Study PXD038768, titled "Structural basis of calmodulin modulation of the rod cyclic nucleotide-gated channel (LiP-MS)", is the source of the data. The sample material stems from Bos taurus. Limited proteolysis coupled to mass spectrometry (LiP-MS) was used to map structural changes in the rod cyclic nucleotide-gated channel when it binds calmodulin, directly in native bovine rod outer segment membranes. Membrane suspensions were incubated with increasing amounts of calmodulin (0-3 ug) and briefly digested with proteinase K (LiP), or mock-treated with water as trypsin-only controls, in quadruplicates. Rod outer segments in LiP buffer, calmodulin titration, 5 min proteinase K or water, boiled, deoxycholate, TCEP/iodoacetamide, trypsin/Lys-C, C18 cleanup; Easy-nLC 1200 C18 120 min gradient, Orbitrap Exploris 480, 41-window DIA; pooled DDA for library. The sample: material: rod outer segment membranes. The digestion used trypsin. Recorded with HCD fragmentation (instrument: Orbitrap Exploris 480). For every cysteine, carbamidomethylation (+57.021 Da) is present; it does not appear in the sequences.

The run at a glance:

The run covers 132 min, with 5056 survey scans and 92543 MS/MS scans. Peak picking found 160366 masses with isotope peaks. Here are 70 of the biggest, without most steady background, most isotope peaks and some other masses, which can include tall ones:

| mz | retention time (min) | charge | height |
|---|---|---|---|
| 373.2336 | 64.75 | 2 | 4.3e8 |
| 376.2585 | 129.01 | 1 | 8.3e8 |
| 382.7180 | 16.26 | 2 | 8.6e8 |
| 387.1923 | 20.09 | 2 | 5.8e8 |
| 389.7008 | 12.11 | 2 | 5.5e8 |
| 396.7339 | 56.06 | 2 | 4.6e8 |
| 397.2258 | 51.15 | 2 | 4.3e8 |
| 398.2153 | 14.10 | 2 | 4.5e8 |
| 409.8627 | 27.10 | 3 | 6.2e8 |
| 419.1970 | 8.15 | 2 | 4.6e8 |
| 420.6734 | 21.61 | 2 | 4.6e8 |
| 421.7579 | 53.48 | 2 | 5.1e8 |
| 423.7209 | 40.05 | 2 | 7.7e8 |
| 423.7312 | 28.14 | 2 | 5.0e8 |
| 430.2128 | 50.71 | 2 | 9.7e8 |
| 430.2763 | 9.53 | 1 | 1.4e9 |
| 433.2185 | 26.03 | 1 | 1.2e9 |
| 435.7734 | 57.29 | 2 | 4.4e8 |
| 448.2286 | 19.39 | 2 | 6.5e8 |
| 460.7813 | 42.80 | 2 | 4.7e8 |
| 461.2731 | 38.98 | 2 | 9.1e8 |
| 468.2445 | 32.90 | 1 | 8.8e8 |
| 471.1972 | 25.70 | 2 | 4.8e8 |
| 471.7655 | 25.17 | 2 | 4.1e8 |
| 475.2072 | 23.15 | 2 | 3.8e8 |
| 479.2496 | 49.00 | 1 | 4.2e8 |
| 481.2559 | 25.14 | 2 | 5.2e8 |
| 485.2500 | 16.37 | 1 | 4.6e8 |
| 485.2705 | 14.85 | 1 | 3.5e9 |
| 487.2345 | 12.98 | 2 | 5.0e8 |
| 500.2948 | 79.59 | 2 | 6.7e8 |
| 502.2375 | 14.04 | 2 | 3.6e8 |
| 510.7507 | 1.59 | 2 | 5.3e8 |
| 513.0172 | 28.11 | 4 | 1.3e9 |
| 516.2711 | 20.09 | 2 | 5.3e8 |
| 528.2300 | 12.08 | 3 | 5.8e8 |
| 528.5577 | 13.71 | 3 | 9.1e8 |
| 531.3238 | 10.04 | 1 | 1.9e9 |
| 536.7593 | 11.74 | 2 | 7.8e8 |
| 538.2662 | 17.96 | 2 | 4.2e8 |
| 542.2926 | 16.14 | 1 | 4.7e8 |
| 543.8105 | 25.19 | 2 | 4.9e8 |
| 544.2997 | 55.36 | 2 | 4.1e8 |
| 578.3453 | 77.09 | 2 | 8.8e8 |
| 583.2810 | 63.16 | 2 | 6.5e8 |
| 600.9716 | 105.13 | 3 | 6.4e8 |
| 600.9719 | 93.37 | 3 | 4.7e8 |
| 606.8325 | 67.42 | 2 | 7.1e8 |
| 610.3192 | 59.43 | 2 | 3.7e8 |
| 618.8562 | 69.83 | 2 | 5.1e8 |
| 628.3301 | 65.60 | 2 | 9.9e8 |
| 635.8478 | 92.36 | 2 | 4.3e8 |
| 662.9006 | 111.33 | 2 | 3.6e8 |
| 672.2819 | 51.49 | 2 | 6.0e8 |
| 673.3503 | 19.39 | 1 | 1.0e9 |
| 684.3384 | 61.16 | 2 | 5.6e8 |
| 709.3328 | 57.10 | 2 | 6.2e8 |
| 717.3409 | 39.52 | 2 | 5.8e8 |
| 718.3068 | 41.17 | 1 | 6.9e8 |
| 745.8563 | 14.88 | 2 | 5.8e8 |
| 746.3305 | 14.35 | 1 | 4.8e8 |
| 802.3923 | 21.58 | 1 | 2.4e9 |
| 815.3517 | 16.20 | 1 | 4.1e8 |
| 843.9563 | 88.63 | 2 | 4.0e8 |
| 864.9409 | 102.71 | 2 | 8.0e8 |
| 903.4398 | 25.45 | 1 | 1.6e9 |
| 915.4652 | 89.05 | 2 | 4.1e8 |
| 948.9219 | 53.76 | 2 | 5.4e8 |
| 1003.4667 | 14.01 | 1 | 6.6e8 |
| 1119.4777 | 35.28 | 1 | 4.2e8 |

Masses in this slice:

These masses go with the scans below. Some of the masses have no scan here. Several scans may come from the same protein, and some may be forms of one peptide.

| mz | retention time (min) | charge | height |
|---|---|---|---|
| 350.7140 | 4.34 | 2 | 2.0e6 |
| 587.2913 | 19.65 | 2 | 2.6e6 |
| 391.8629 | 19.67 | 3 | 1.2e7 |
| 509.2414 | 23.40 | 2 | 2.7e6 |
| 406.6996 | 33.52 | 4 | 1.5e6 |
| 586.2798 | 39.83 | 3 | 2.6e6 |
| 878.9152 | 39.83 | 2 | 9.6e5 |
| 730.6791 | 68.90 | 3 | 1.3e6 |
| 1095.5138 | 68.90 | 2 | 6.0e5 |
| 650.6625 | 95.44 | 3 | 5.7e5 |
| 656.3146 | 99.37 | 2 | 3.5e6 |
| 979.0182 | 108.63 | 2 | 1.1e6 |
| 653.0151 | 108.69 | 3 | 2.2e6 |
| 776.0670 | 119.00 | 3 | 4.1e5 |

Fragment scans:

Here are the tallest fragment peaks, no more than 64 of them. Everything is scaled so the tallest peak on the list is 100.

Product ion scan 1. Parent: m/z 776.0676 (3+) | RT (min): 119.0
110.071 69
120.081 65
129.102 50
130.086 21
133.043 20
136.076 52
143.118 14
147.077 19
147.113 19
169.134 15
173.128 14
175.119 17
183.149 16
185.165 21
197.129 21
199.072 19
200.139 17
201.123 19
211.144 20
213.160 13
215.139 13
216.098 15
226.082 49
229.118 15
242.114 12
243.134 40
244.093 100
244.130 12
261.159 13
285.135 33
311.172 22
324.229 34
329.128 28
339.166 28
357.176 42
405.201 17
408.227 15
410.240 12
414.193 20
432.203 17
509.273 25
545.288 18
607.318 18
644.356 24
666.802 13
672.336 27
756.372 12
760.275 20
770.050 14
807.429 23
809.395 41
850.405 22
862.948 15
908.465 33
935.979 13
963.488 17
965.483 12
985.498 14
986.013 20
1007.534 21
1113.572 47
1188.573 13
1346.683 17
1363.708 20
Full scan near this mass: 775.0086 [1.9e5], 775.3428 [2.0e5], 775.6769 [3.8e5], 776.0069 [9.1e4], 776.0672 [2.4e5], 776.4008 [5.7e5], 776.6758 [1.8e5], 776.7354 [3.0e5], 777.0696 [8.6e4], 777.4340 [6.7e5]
Candidate peptides:
  ENLVEQHIQDIVVHYTFNK 99%
Peak identities: {"147.113": "y1", "261.159": "y2", "408.227": "y3", "509.273": "y4", "672.336": "y5", "809.395": "y6", "405.201": "y6++", "908.465": "y7", "1007.534": "y8", "1363.708": "y11", "807.429": "y13++", "935.979": "y15++", "244.093": "b2", "357.176": "b3", "850.405": "b7", "963.488": "b8", "129.102": "y1-H2O", "130.086": "y1-NH3", "244.130": "y2-NH3", "1346.683": "y11-NH3", "862.948": "y14-NH3++", "226.082": "b2-H2O", "339.166": "b3-H2O", "1188.573": "b10-H2O", "216.098": "a2", "185.165": "int. LV-CO", "201.123": "int. VE-CO", "213.160": "int. LV", "229.118": "int. VE", "110.071": "Imm-H", "120.081": "Imm-F", "136.076": "Imm-Y"}

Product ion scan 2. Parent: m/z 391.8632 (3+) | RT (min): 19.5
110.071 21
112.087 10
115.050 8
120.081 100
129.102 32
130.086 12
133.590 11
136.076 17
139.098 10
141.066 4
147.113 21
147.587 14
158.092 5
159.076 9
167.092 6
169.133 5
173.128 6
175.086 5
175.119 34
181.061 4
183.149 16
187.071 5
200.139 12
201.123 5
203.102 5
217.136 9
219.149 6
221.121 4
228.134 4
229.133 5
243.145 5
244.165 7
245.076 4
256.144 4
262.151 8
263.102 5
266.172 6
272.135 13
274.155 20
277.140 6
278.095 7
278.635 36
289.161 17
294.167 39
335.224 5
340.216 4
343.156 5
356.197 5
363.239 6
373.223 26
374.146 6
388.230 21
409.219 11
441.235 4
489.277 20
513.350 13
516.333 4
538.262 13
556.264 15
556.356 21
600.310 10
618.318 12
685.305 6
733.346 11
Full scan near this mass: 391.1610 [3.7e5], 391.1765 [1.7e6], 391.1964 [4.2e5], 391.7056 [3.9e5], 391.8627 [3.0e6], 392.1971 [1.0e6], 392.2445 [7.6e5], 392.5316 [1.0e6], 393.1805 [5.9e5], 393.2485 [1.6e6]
Candidate peptides:
  RHFDETVNR 99%
Peak identities: {"175.119": "y1", "289.161": "y2", "388.230": "y3", "489.277": "y4", "618.318": "y5", "733.346": "y6", "294.167": "b2", "147.587": "b2++", "441.235": "b3", "221.121": "b3++", "556.264": "b4", "278.635": "b4++", "685.305": "b5", "343.156": "b5++", "158.092": "y1-NH3", "272.135": "y2-NH3", "600.310": "y5-H2O", "277.140": "b2-NH3", "266.172": "a2", "173.128": "int. TV-CO", "201.123": "int. TV", "245.076": "int. DE", "263.102": "int. FD", "110.071": "Imm-H", "112.087": "Imm-R-NH3", "120.081": "Imm-F"}

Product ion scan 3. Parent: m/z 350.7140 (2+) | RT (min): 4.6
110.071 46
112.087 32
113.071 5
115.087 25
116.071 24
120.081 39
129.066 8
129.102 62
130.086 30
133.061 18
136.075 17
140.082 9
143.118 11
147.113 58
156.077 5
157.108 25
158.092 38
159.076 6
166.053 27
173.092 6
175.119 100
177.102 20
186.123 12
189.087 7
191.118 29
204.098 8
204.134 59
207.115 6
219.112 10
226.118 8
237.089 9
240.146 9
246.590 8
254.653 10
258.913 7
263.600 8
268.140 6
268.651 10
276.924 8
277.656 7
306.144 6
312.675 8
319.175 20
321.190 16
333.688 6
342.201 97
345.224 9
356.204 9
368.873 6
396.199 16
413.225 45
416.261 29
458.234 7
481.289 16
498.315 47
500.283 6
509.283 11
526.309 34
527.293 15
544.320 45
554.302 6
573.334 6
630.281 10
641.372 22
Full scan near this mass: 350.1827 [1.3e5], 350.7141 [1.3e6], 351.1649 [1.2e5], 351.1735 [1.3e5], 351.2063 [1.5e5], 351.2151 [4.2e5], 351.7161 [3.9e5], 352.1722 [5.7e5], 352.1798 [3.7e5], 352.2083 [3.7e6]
Candidate peptides:
  RGAGALR 90%
Peak identities: {"175.119": "y1", "416.261": "y4", "544.320": "y6", "413.225": "b5", "207.115": "b5++", "526.309": "b6", "157.108": "y1-H2O", "158.092": "y1-NH3", "527.293": "y6-NH3", "268.140": "b3-NH3", "396.199": "b5-NH3", "509.283": "b6-NH3", "254.653": "b6-H2O++", "498.315": "a6", "342.201": "precursor-NH3++", "112.087": "Imm-R-NH3"}

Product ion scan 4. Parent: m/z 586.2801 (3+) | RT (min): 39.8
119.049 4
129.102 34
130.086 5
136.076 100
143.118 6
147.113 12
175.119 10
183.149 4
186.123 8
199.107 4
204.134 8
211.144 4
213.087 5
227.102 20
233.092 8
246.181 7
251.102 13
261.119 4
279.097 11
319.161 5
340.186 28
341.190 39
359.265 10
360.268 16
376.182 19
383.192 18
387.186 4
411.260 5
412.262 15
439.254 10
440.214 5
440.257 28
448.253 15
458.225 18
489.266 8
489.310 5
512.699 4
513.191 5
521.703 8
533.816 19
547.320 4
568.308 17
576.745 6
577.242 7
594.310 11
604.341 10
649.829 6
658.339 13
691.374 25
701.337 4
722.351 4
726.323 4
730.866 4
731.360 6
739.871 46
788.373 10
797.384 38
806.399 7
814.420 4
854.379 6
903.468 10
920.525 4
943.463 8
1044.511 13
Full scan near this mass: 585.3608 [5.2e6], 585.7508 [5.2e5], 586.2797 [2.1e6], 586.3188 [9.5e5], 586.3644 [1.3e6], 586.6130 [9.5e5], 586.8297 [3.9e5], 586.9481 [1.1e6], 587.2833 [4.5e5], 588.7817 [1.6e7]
Candidate peptides:
  YDYQRQPDSGVSSVR 99%
Peak identities: {"175.119": "y1", "448.253": "y4", "547.320": "y5", "604.341": "y6", "691.374": "y7", "806.399": "y8", "594.310": "y11++", "658.339": "y12++", "739.871": "y13++", "797.384": "y14++", "279.097": "b2", "726.323": "b5", "854.379": "b6", "649.829": "y12-NH3++", "730.866": "y13-H2O++", "731.360": "y13-NH3++", "788.373": "y14-H2O++", "251.102": "a2", "213.087": "int. PD", "136.076": "Imm-Y"}

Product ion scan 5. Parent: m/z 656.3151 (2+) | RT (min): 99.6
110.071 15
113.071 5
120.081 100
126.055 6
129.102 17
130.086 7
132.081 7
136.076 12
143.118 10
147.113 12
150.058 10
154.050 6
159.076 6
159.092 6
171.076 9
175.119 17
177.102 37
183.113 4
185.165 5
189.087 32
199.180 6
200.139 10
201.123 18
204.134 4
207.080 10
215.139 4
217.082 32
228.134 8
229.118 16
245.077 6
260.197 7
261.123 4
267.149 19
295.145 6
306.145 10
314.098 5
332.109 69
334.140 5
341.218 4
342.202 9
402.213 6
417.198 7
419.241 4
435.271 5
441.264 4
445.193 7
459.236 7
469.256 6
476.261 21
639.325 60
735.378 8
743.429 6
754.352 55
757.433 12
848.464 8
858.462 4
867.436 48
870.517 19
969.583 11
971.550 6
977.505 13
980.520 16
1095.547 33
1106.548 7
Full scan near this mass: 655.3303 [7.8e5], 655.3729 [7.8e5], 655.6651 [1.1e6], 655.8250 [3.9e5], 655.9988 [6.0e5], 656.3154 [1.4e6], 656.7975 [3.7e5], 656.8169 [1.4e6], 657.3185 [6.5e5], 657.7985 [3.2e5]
Candidate peptides:
  SEDLLDYGPFR 99%
Peak identities: {"175.119": "y1", "419.241": "y3", "476.261": "y4", "639.325": "y5", "754.352": "y6", "867.436": "y7", "980.520": "y8", "1095.547": "y9", "217.082": "b2", "332.109": "b3", "445.193": "b4", "402.213": "y3-NH3", "459.236": "y4-NH3", "314.098": "b3-H2O", "189.087": "a2", "417.198": "a4", "201.123": "int. DL-CO", "229.118": "int. DL", "245.077": "int. ED", "342.202": "int. DLL", "120.081": "Imm-F", "136.076": "Imm-Y"}

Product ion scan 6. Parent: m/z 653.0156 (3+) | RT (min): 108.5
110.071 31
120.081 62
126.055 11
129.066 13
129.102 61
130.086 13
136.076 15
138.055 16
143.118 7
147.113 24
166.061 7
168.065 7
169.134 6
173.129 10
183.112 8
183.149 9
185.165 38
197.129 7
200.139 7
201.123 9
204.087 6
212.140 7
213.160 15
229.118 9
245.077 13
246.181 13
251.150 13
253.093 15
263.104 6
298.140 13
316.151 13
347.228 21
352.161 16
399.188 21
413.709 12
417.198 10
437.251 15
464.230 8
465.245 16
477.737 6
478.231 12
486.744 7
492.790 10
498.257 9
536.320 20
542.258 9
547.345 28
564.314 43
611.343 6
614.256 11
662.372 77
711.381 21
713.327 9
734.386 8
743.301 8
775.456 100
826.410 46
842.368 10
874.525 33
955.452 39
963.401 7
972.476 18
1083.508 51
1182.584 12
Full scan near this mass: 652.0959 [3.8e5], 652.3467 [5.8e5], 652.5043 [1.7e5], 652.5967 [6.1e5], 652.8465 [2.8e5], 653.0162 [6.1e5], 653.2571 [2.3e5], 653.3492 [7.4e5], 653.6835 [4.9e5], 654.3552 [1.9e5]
Candidate peptides:
  LVDHVFDEQVIDSLTVK 99%
Peak identities: {"147.113": "y1", "246.181": "y2", "347.228": "y3", "547.345": "y5", "662.372": "y6", "775.456": "y7", "874.525": "y8", "213.160": "b2", "465.245": "b4", "564.314": "b5", "711.381": "b6", "826.410": "b7", "413.709": "b7++", "955.452": "b8", "478.231": "b8++", "1083.508": "b9", "542.258": "b9++", "1182.584": "b10", "129.102": "y1-H2O", "130.086": "y1-NH3", "492.790": "y9-H2O++", "185.165": "a2", "437.251": "a4", "536.320": "a5", "173.129": "int. SL-CO", "183.112": "int. SL-H2O", "201.123": "int. SL", "229.118": "int. ID", "245.077": "int. DE", "253.093": "int. DH", "263.104": "int. FD", "298.140": "int. IDS-H2O", "316.151": "int. IDS", "352.161": "int. VDH", "417.198": "int. DSLT", "110.071": "Imm-H", "120.081": "Imm-F"}

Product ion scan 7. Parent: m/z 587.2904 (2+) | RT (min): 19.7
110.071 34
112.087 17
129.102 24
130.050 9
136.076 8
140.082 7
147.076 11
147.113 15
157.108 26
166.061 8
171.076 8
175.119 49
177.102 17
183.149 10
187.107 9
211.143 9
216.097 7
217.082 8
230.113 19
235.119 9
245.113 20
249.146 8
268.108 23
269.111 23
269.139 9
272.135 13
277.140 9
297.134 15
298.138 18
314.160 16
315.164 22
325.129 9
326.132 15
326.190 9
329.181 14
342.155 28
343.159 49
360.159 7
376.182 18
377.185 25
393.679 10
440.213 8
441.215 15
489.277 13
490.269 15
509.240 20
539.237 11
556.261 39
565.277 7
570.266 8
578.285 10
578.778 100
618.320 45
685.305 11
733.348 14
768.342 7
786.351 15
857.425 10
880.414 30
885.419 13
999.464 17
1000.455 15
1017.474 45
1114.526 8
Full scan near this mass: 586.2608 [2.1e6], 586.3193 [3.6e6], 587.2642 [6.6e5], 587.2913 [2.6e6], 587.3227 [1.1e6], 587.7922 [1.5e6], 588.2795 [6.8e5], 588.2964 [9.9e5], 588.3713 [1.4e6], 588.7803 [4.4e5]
Same neutral mass as scan 2, in a different charge state and at about the same time. Shared peaks include scan 2's b4, b5, b5++, y1, y4, y5 and y6.
Candidate peptides:
  RHFDETVNR 99%
Peak identities: {"175.119": "y1", "489.277": "y4", "618.320": "y5", "733.348": "y6", "880.414": "y7", "1017.474": "y8", "509.240": "y8++", "556.261": "b4", "685.305": "b5", "343.159": "b5++", "786.351": "b6", "393.679": "b6++", "885.419": "b7", "999.464": "b8", "157.108": "y1-H2O", "272.135": "y2-NH3", "1000.455": "y8-NH3", "277.140": "b2-NH3", "539.237": "b4-NH3", "768.342": "b6-H2O", "857.425": "a7", "578.285": "precursor-H2O++", "578.778": "precursor-NH3++", "315.164": "int. TVN", "110.071": "Imm-H", "112.087": "Imm-R-NH3"}

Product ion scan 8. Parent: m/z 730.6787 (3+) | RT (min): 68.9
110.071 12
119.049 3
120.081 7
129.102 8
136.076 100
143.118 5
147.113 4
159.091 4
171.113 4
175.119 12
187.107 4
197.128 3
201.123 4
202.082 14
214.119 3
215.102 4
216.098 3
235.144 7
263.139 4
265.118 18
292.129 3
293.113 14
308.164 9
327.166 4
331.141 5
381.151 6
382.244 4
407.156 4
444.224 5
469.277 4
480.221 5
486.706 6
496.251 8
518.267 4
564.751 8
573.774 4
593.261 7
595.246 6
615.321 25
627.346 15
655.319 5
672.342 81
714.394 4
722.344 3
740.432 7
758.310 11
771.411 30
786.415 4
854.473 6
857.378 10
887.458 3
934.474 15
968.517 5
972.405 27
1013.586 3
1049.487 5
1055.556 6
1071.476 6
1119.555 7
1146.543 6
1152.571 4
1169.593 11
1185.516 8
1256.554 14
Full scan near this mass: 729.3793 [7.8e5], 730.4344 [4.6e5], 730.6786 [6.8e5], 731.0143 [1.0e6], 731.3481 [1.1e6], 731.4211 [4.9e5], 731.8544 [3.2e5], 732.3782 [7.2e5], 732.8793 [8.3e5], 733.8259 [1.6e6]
Candidate peptides:
  NEHVDYVDVGGAYVGPTQNR 99%
Peak identities: {"175.119": "y1", "518.267": "y4", "615.321": "y5", "308.164": "y5++", "672.342": "y6", "771.411": "y7", "934.474": "y8", "1119.555": "y11", "381.151": "b3", "480.221": "b4", "595.246": "b5", "758.310": "b6", "857.378": "b7", "972.405": "b8", "486.706": "b8++", "1071.476": "b9", "564.751": "b10++", "1185.516": "b11", "593.261": "b11++", "1256.554": "b12", "655.319": "y6-NH3", "216.098": "a2", "187.107": "int. VD-CO", "214.119": "int. VGG", "215.102": "int. VD", "235.144": "int. YV-CO", "263.139": "int. YV", "292.129": "int. GAY", "327.166": "int. PTQ", "110.071": "Imm-H", "136.076": "Imm-Y"}

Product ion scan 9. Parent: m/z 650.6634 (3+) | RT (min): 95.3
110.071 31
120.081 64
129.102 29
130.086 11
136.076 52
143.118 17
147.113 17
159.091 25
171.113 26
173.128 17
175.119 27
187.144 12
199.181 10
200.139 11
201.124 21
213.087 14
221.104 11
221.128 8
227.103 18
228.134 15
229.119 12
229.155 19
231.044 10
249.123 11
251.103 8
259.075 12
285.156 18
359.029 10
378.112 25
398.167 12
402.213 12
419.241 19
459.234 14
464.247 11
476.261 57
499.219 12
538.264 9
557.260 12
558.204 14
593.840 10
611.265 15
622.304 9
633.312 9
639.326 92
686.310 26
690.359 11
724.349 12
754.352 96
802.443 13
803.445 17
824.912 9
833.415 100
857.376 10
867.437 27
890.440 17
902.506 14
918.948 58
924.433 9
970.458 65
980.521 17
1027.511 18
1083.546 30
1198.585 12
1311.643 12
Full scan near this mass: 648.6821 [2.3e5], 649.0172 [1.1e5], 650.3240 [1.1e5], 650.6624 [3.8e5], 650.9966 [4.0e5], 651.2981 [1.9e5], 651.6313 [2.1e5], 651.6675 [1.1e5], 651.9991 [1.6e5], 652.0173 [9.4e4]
Compared with scan 5, the neutral mass is about 638.35 Da heavier. Recurring here: scan 5's y1, y3, y4, y5, y6, y7 and y8. Moved by the same mass: scan 5's b3 to 970.458 (b9 here), b4 to 1083.546 (b10 here).
Candidate peptides:
  LGNPTRSEDLLDYGPFR 99%
Peak identities: {"175.119": "y1", "419.241": "y3", "476.261": "y4", "639.326": "y5", "754.352": "y6", "867.437": "y7", "980.521": "y8", "833.415": "y14++", "890.440": "y15++", "918.948": "y16++", "171.113": "b2", "285.156": "b3", "970.458": "b9", "1083.546": "b10", "402.213": "y3-NH3", "459.234": "y4-NH3", "622.304": "y5-NH3", "143.118": "a2", "201.124": "int. DL-CO", "229.119": "int. DL", "686.310": "int. PTRSED", "120.081": "Imm-F", "136.076": "Imm-Y"}

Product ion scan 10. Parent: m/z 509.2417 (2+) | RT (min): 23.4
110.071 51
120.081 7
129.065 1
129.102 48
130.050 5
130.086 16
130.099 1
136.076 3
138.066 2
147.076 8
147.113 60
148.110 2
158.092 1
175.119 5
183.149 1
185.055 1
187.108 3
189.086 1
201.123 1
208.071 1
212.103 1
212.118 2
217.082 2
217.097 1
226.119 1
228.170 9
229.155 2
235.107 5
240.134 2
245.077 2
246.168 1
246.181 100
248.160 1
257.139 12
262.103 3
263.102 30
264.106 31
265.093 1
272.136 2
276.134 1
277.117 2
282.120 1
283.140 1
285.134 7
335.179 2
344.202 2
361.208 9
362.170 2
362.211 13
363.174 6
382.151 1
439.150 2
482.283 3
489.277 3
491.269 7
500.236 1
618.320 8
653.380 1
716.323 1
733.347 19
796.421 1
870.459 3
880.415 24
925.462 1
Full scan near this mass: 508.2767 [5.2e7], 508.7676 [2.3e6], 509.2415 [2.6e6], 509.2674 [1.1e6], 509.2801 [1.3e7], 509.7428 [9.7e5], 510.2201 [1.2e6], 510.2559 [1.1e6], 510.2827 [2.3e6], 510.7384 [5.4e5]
Relative to scan 7, this peptide measures about 156.10 Da lighter. The peaks in common include scan 7's y1, y4, y5, y6 and y7.
Candidate peptides:
  HFDETVNR 99%
Peak identities: {"175.119": "y1", "489.277": "y4", "618.320": "y5", "733.347": "y6", "880.415": "y7", "285.134": "b2", "158.092": "y1-NH3", "272.136": "y2-NH3", "716.323": "y6-NH3", "382.151": "b3-H2O", "257.139": "a2", "500.236": "precursor-H2O++", "110.071": "Imm-H", "120.081": "Imm-F"}

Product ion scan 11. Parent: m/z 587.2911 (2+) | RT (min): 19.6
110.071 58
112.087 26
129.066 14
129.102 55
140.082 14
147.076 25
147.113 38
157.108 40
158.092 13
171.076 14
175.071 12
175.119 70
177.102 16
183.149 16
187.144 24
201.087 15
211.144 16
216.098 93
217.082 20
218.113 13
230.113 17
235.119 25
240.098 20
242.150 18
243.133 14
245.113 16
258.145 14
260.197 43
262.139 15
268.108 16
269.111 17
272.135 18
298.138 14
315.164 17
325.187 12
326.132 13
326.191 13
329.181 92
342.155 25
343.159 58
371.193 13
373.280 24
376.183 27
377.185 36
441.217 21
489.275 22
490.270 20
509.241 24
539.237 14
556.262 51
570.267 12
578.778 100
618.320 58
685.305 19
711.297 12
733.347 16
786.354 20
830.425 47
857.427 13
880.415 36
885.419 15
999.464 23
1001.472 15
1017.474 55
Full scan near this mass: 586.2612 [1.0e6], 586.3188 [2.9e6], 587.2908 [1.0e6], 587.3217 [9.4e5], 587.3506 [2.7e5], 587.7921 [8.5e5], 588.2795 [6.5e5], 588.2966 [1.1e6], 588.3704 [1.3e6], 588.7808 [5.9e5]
Same neutral mass as scan 2, at another charge and at about the same time. Shared peaks include that scan's b4, b5, b5++, y1, y4, y5 and y6.
Candidate peptides:
  RHFDETVNR 99%
Peak identities: {"175.119": "y1", "489.275": "y4", "618.320": "y5", "733.347": "y6", "880.415": "y7", "1017.474": "y8", "509.241": "y8++", "556.262": "b4", "685.305": "b5", "343.159": "b5++", "786.354": "b6", "885.419": "b7", "999.464": "b8", "157.108": "y1-H2O", "158.092": "y1-NH3", "272.135": "y2-NH3", "539.237": "b4-NH3", "857.427": "a7", "578.778": "precursor-NH3++", "315.164": "int. TVN", "110.071": "Imm-H", "112.087": "Imm-R-NH3"}

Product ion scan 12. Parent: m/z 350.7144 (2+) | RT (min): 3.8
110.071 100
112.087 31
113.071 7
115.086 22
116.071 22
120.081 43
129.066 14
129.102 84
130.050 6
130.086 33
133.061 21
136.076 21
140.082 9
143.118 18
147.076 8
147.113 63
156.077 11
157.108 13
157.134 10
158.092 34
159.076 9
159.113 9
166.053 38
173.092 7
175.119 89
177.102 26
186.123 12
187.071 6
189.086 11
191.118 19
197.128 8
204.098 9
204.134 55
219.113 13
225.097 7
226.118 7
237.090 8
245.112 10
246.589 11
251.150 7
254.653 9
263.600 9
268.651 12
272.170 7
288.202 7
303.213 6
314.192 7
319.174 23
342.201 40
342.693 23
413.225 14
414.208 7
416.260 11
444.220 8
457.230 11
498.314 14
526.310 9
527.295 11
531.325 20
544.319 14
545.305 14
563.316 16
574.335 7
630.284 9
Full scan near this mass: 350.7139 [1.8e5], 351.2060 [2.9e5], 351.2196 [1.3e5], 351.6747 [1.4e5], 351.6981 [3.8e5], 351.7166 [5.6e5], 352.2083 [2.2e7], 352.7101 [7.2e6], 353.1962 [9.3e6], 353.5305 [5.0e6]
Same precursor as scan 3. Shared peaks include scan 3's b5, b6, y1, y4 and y6.
Candidate peptides:
  RGAGALR 90%
Peak identities: {"175.119": "y1", "288.202": "y2", "416.260": "y4", "544.319": "y6", "413.225": "b5", "526.310": "b6", "157.108": "y1-H2O", "158.092": "y1-NH3", "527.295": "y6-NH3", "254.653": "b6-H2O++", "498.314": "a6", "342.201": "precursor-NH3++", "112.087": "Imm-R-NH3"}

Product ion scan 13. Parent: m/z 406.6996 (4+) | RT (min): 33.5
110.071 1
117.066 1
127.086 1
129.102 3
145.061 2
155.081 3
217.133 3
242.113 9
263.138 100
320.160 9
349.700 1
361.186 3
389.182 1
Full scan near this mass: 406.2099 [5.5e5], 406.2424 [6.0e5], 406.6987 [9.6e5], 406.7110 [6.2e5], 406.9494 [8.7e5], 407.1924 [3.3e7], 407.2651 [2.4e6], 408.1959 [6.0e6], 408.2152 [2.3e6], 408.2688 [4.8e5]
Candidate peptides: unidentified

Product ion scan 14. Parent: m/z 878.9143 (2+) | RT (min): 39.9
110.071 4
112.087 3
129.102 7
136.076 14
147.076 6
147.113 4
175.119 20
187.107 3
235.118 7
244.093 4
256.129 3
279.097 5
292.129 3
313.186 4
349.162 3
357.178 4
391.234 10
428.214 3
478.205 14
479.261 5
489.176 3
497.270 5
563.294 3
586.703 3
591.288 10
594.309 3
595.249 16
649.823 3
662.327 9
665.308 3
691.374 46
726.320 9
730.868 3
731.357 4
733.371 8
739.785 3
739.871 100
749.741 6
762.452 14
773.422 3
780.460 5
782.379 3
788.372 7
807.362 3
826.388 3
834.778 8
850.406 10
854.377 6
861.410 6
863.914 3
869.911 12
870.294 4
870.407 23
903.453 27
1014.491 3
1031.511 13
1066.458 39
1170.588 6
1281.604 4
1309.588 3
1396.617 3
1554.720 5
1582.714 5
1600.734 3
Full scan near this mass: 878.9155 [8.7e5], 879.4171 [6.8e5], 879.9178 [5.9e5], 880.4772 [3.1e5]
Same neutral mass as scan 4, at another charge and at about the same time. The peaks in common include that scan's b2, b5, b6, y1, y7, y11++ and y13++.
Candidate peptides:
  YDYQRQPDSGVSSVR 99%
Peak identities: {"175.119": "y1", "691.374": "y7", "903.453": "y9", "1031.511": "y10", "594.309": "y11++", "739.871": "y13++", "279.097": "b2", "726.320": "b5", "854.377": "b6", "1066.458": "b8", "1309.588": "b11", "1396.617": "b12", "1582.714": "b14", "1014.491": "y10-NH3", "1170.588": "y11-NH3", "649.823": "y12-NH3++", "730.868": "y13-H2O++", "731.357": "y13-NH3++", "788.372": "y14-H2O++", "826.388": "a6", "1554.720": "a14", "869.911": "precursor-H2O++", "870.407": "precursor-NH3++", "187.107": "int. VS", "292.129": "int. YQ", "112.087": "Imm-R-NH3", "136.076": "Imm-Y"}

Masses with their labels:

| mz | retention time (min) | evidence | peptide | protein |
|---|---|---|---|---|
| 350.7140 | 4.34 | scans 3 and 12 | RGAGALR | RPN1 |
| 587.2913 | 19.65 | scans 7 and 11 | RHFDETVNR | RPN1 |
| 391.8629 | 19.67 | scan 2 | RHFDETVNR | RPN1 |
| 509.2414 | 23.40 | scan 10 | HFDETVNR | RPN1 |
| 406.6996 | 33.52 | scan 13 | no label | - |
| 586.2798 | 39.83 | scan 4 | YDYQRQPDSGVSSVR | RPN1 |
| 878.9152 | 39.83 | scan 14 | YDYQRQPDSGVSSVR | RPN1 |
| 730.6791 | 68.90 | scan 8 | NEHVDYVDVGGAYVGPTQNR | MAOA |
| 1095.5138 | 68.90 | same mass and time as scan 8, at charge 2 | NEHVDYVDVGGAYVGPTQNR | MAOA |
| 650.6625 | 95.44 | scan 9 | LGNPTRSEDLLDYGPFR | RPN1 |
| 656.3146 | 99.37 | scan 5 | SEDLLDYGPFR | RPN1 |
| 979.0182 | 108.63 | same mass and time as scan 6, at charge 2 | LVDHVFDEQVIDSLTVK | RPN1 |
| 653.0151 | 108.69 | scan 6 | LVDHVFDEQVIDSLTVK | RPN1 |
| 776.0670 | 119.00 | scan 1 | ENLVEQHIQDIVVHYTFNK | RPN1 |

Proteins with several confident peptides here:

- Scans 1, 2, 3, 4, 5, 6, 7, 9, 10, 11, 12 and 14: 8 peptides of Dolichyl-diphosphooligosaccharide--protein glycosyltransferase subunit 1 (RPN1, A0AAA9TFB6). These scans cover residues 81-87, 283-299, 359-373, 450-466, 509-527 and 589-597 of its 702 residues.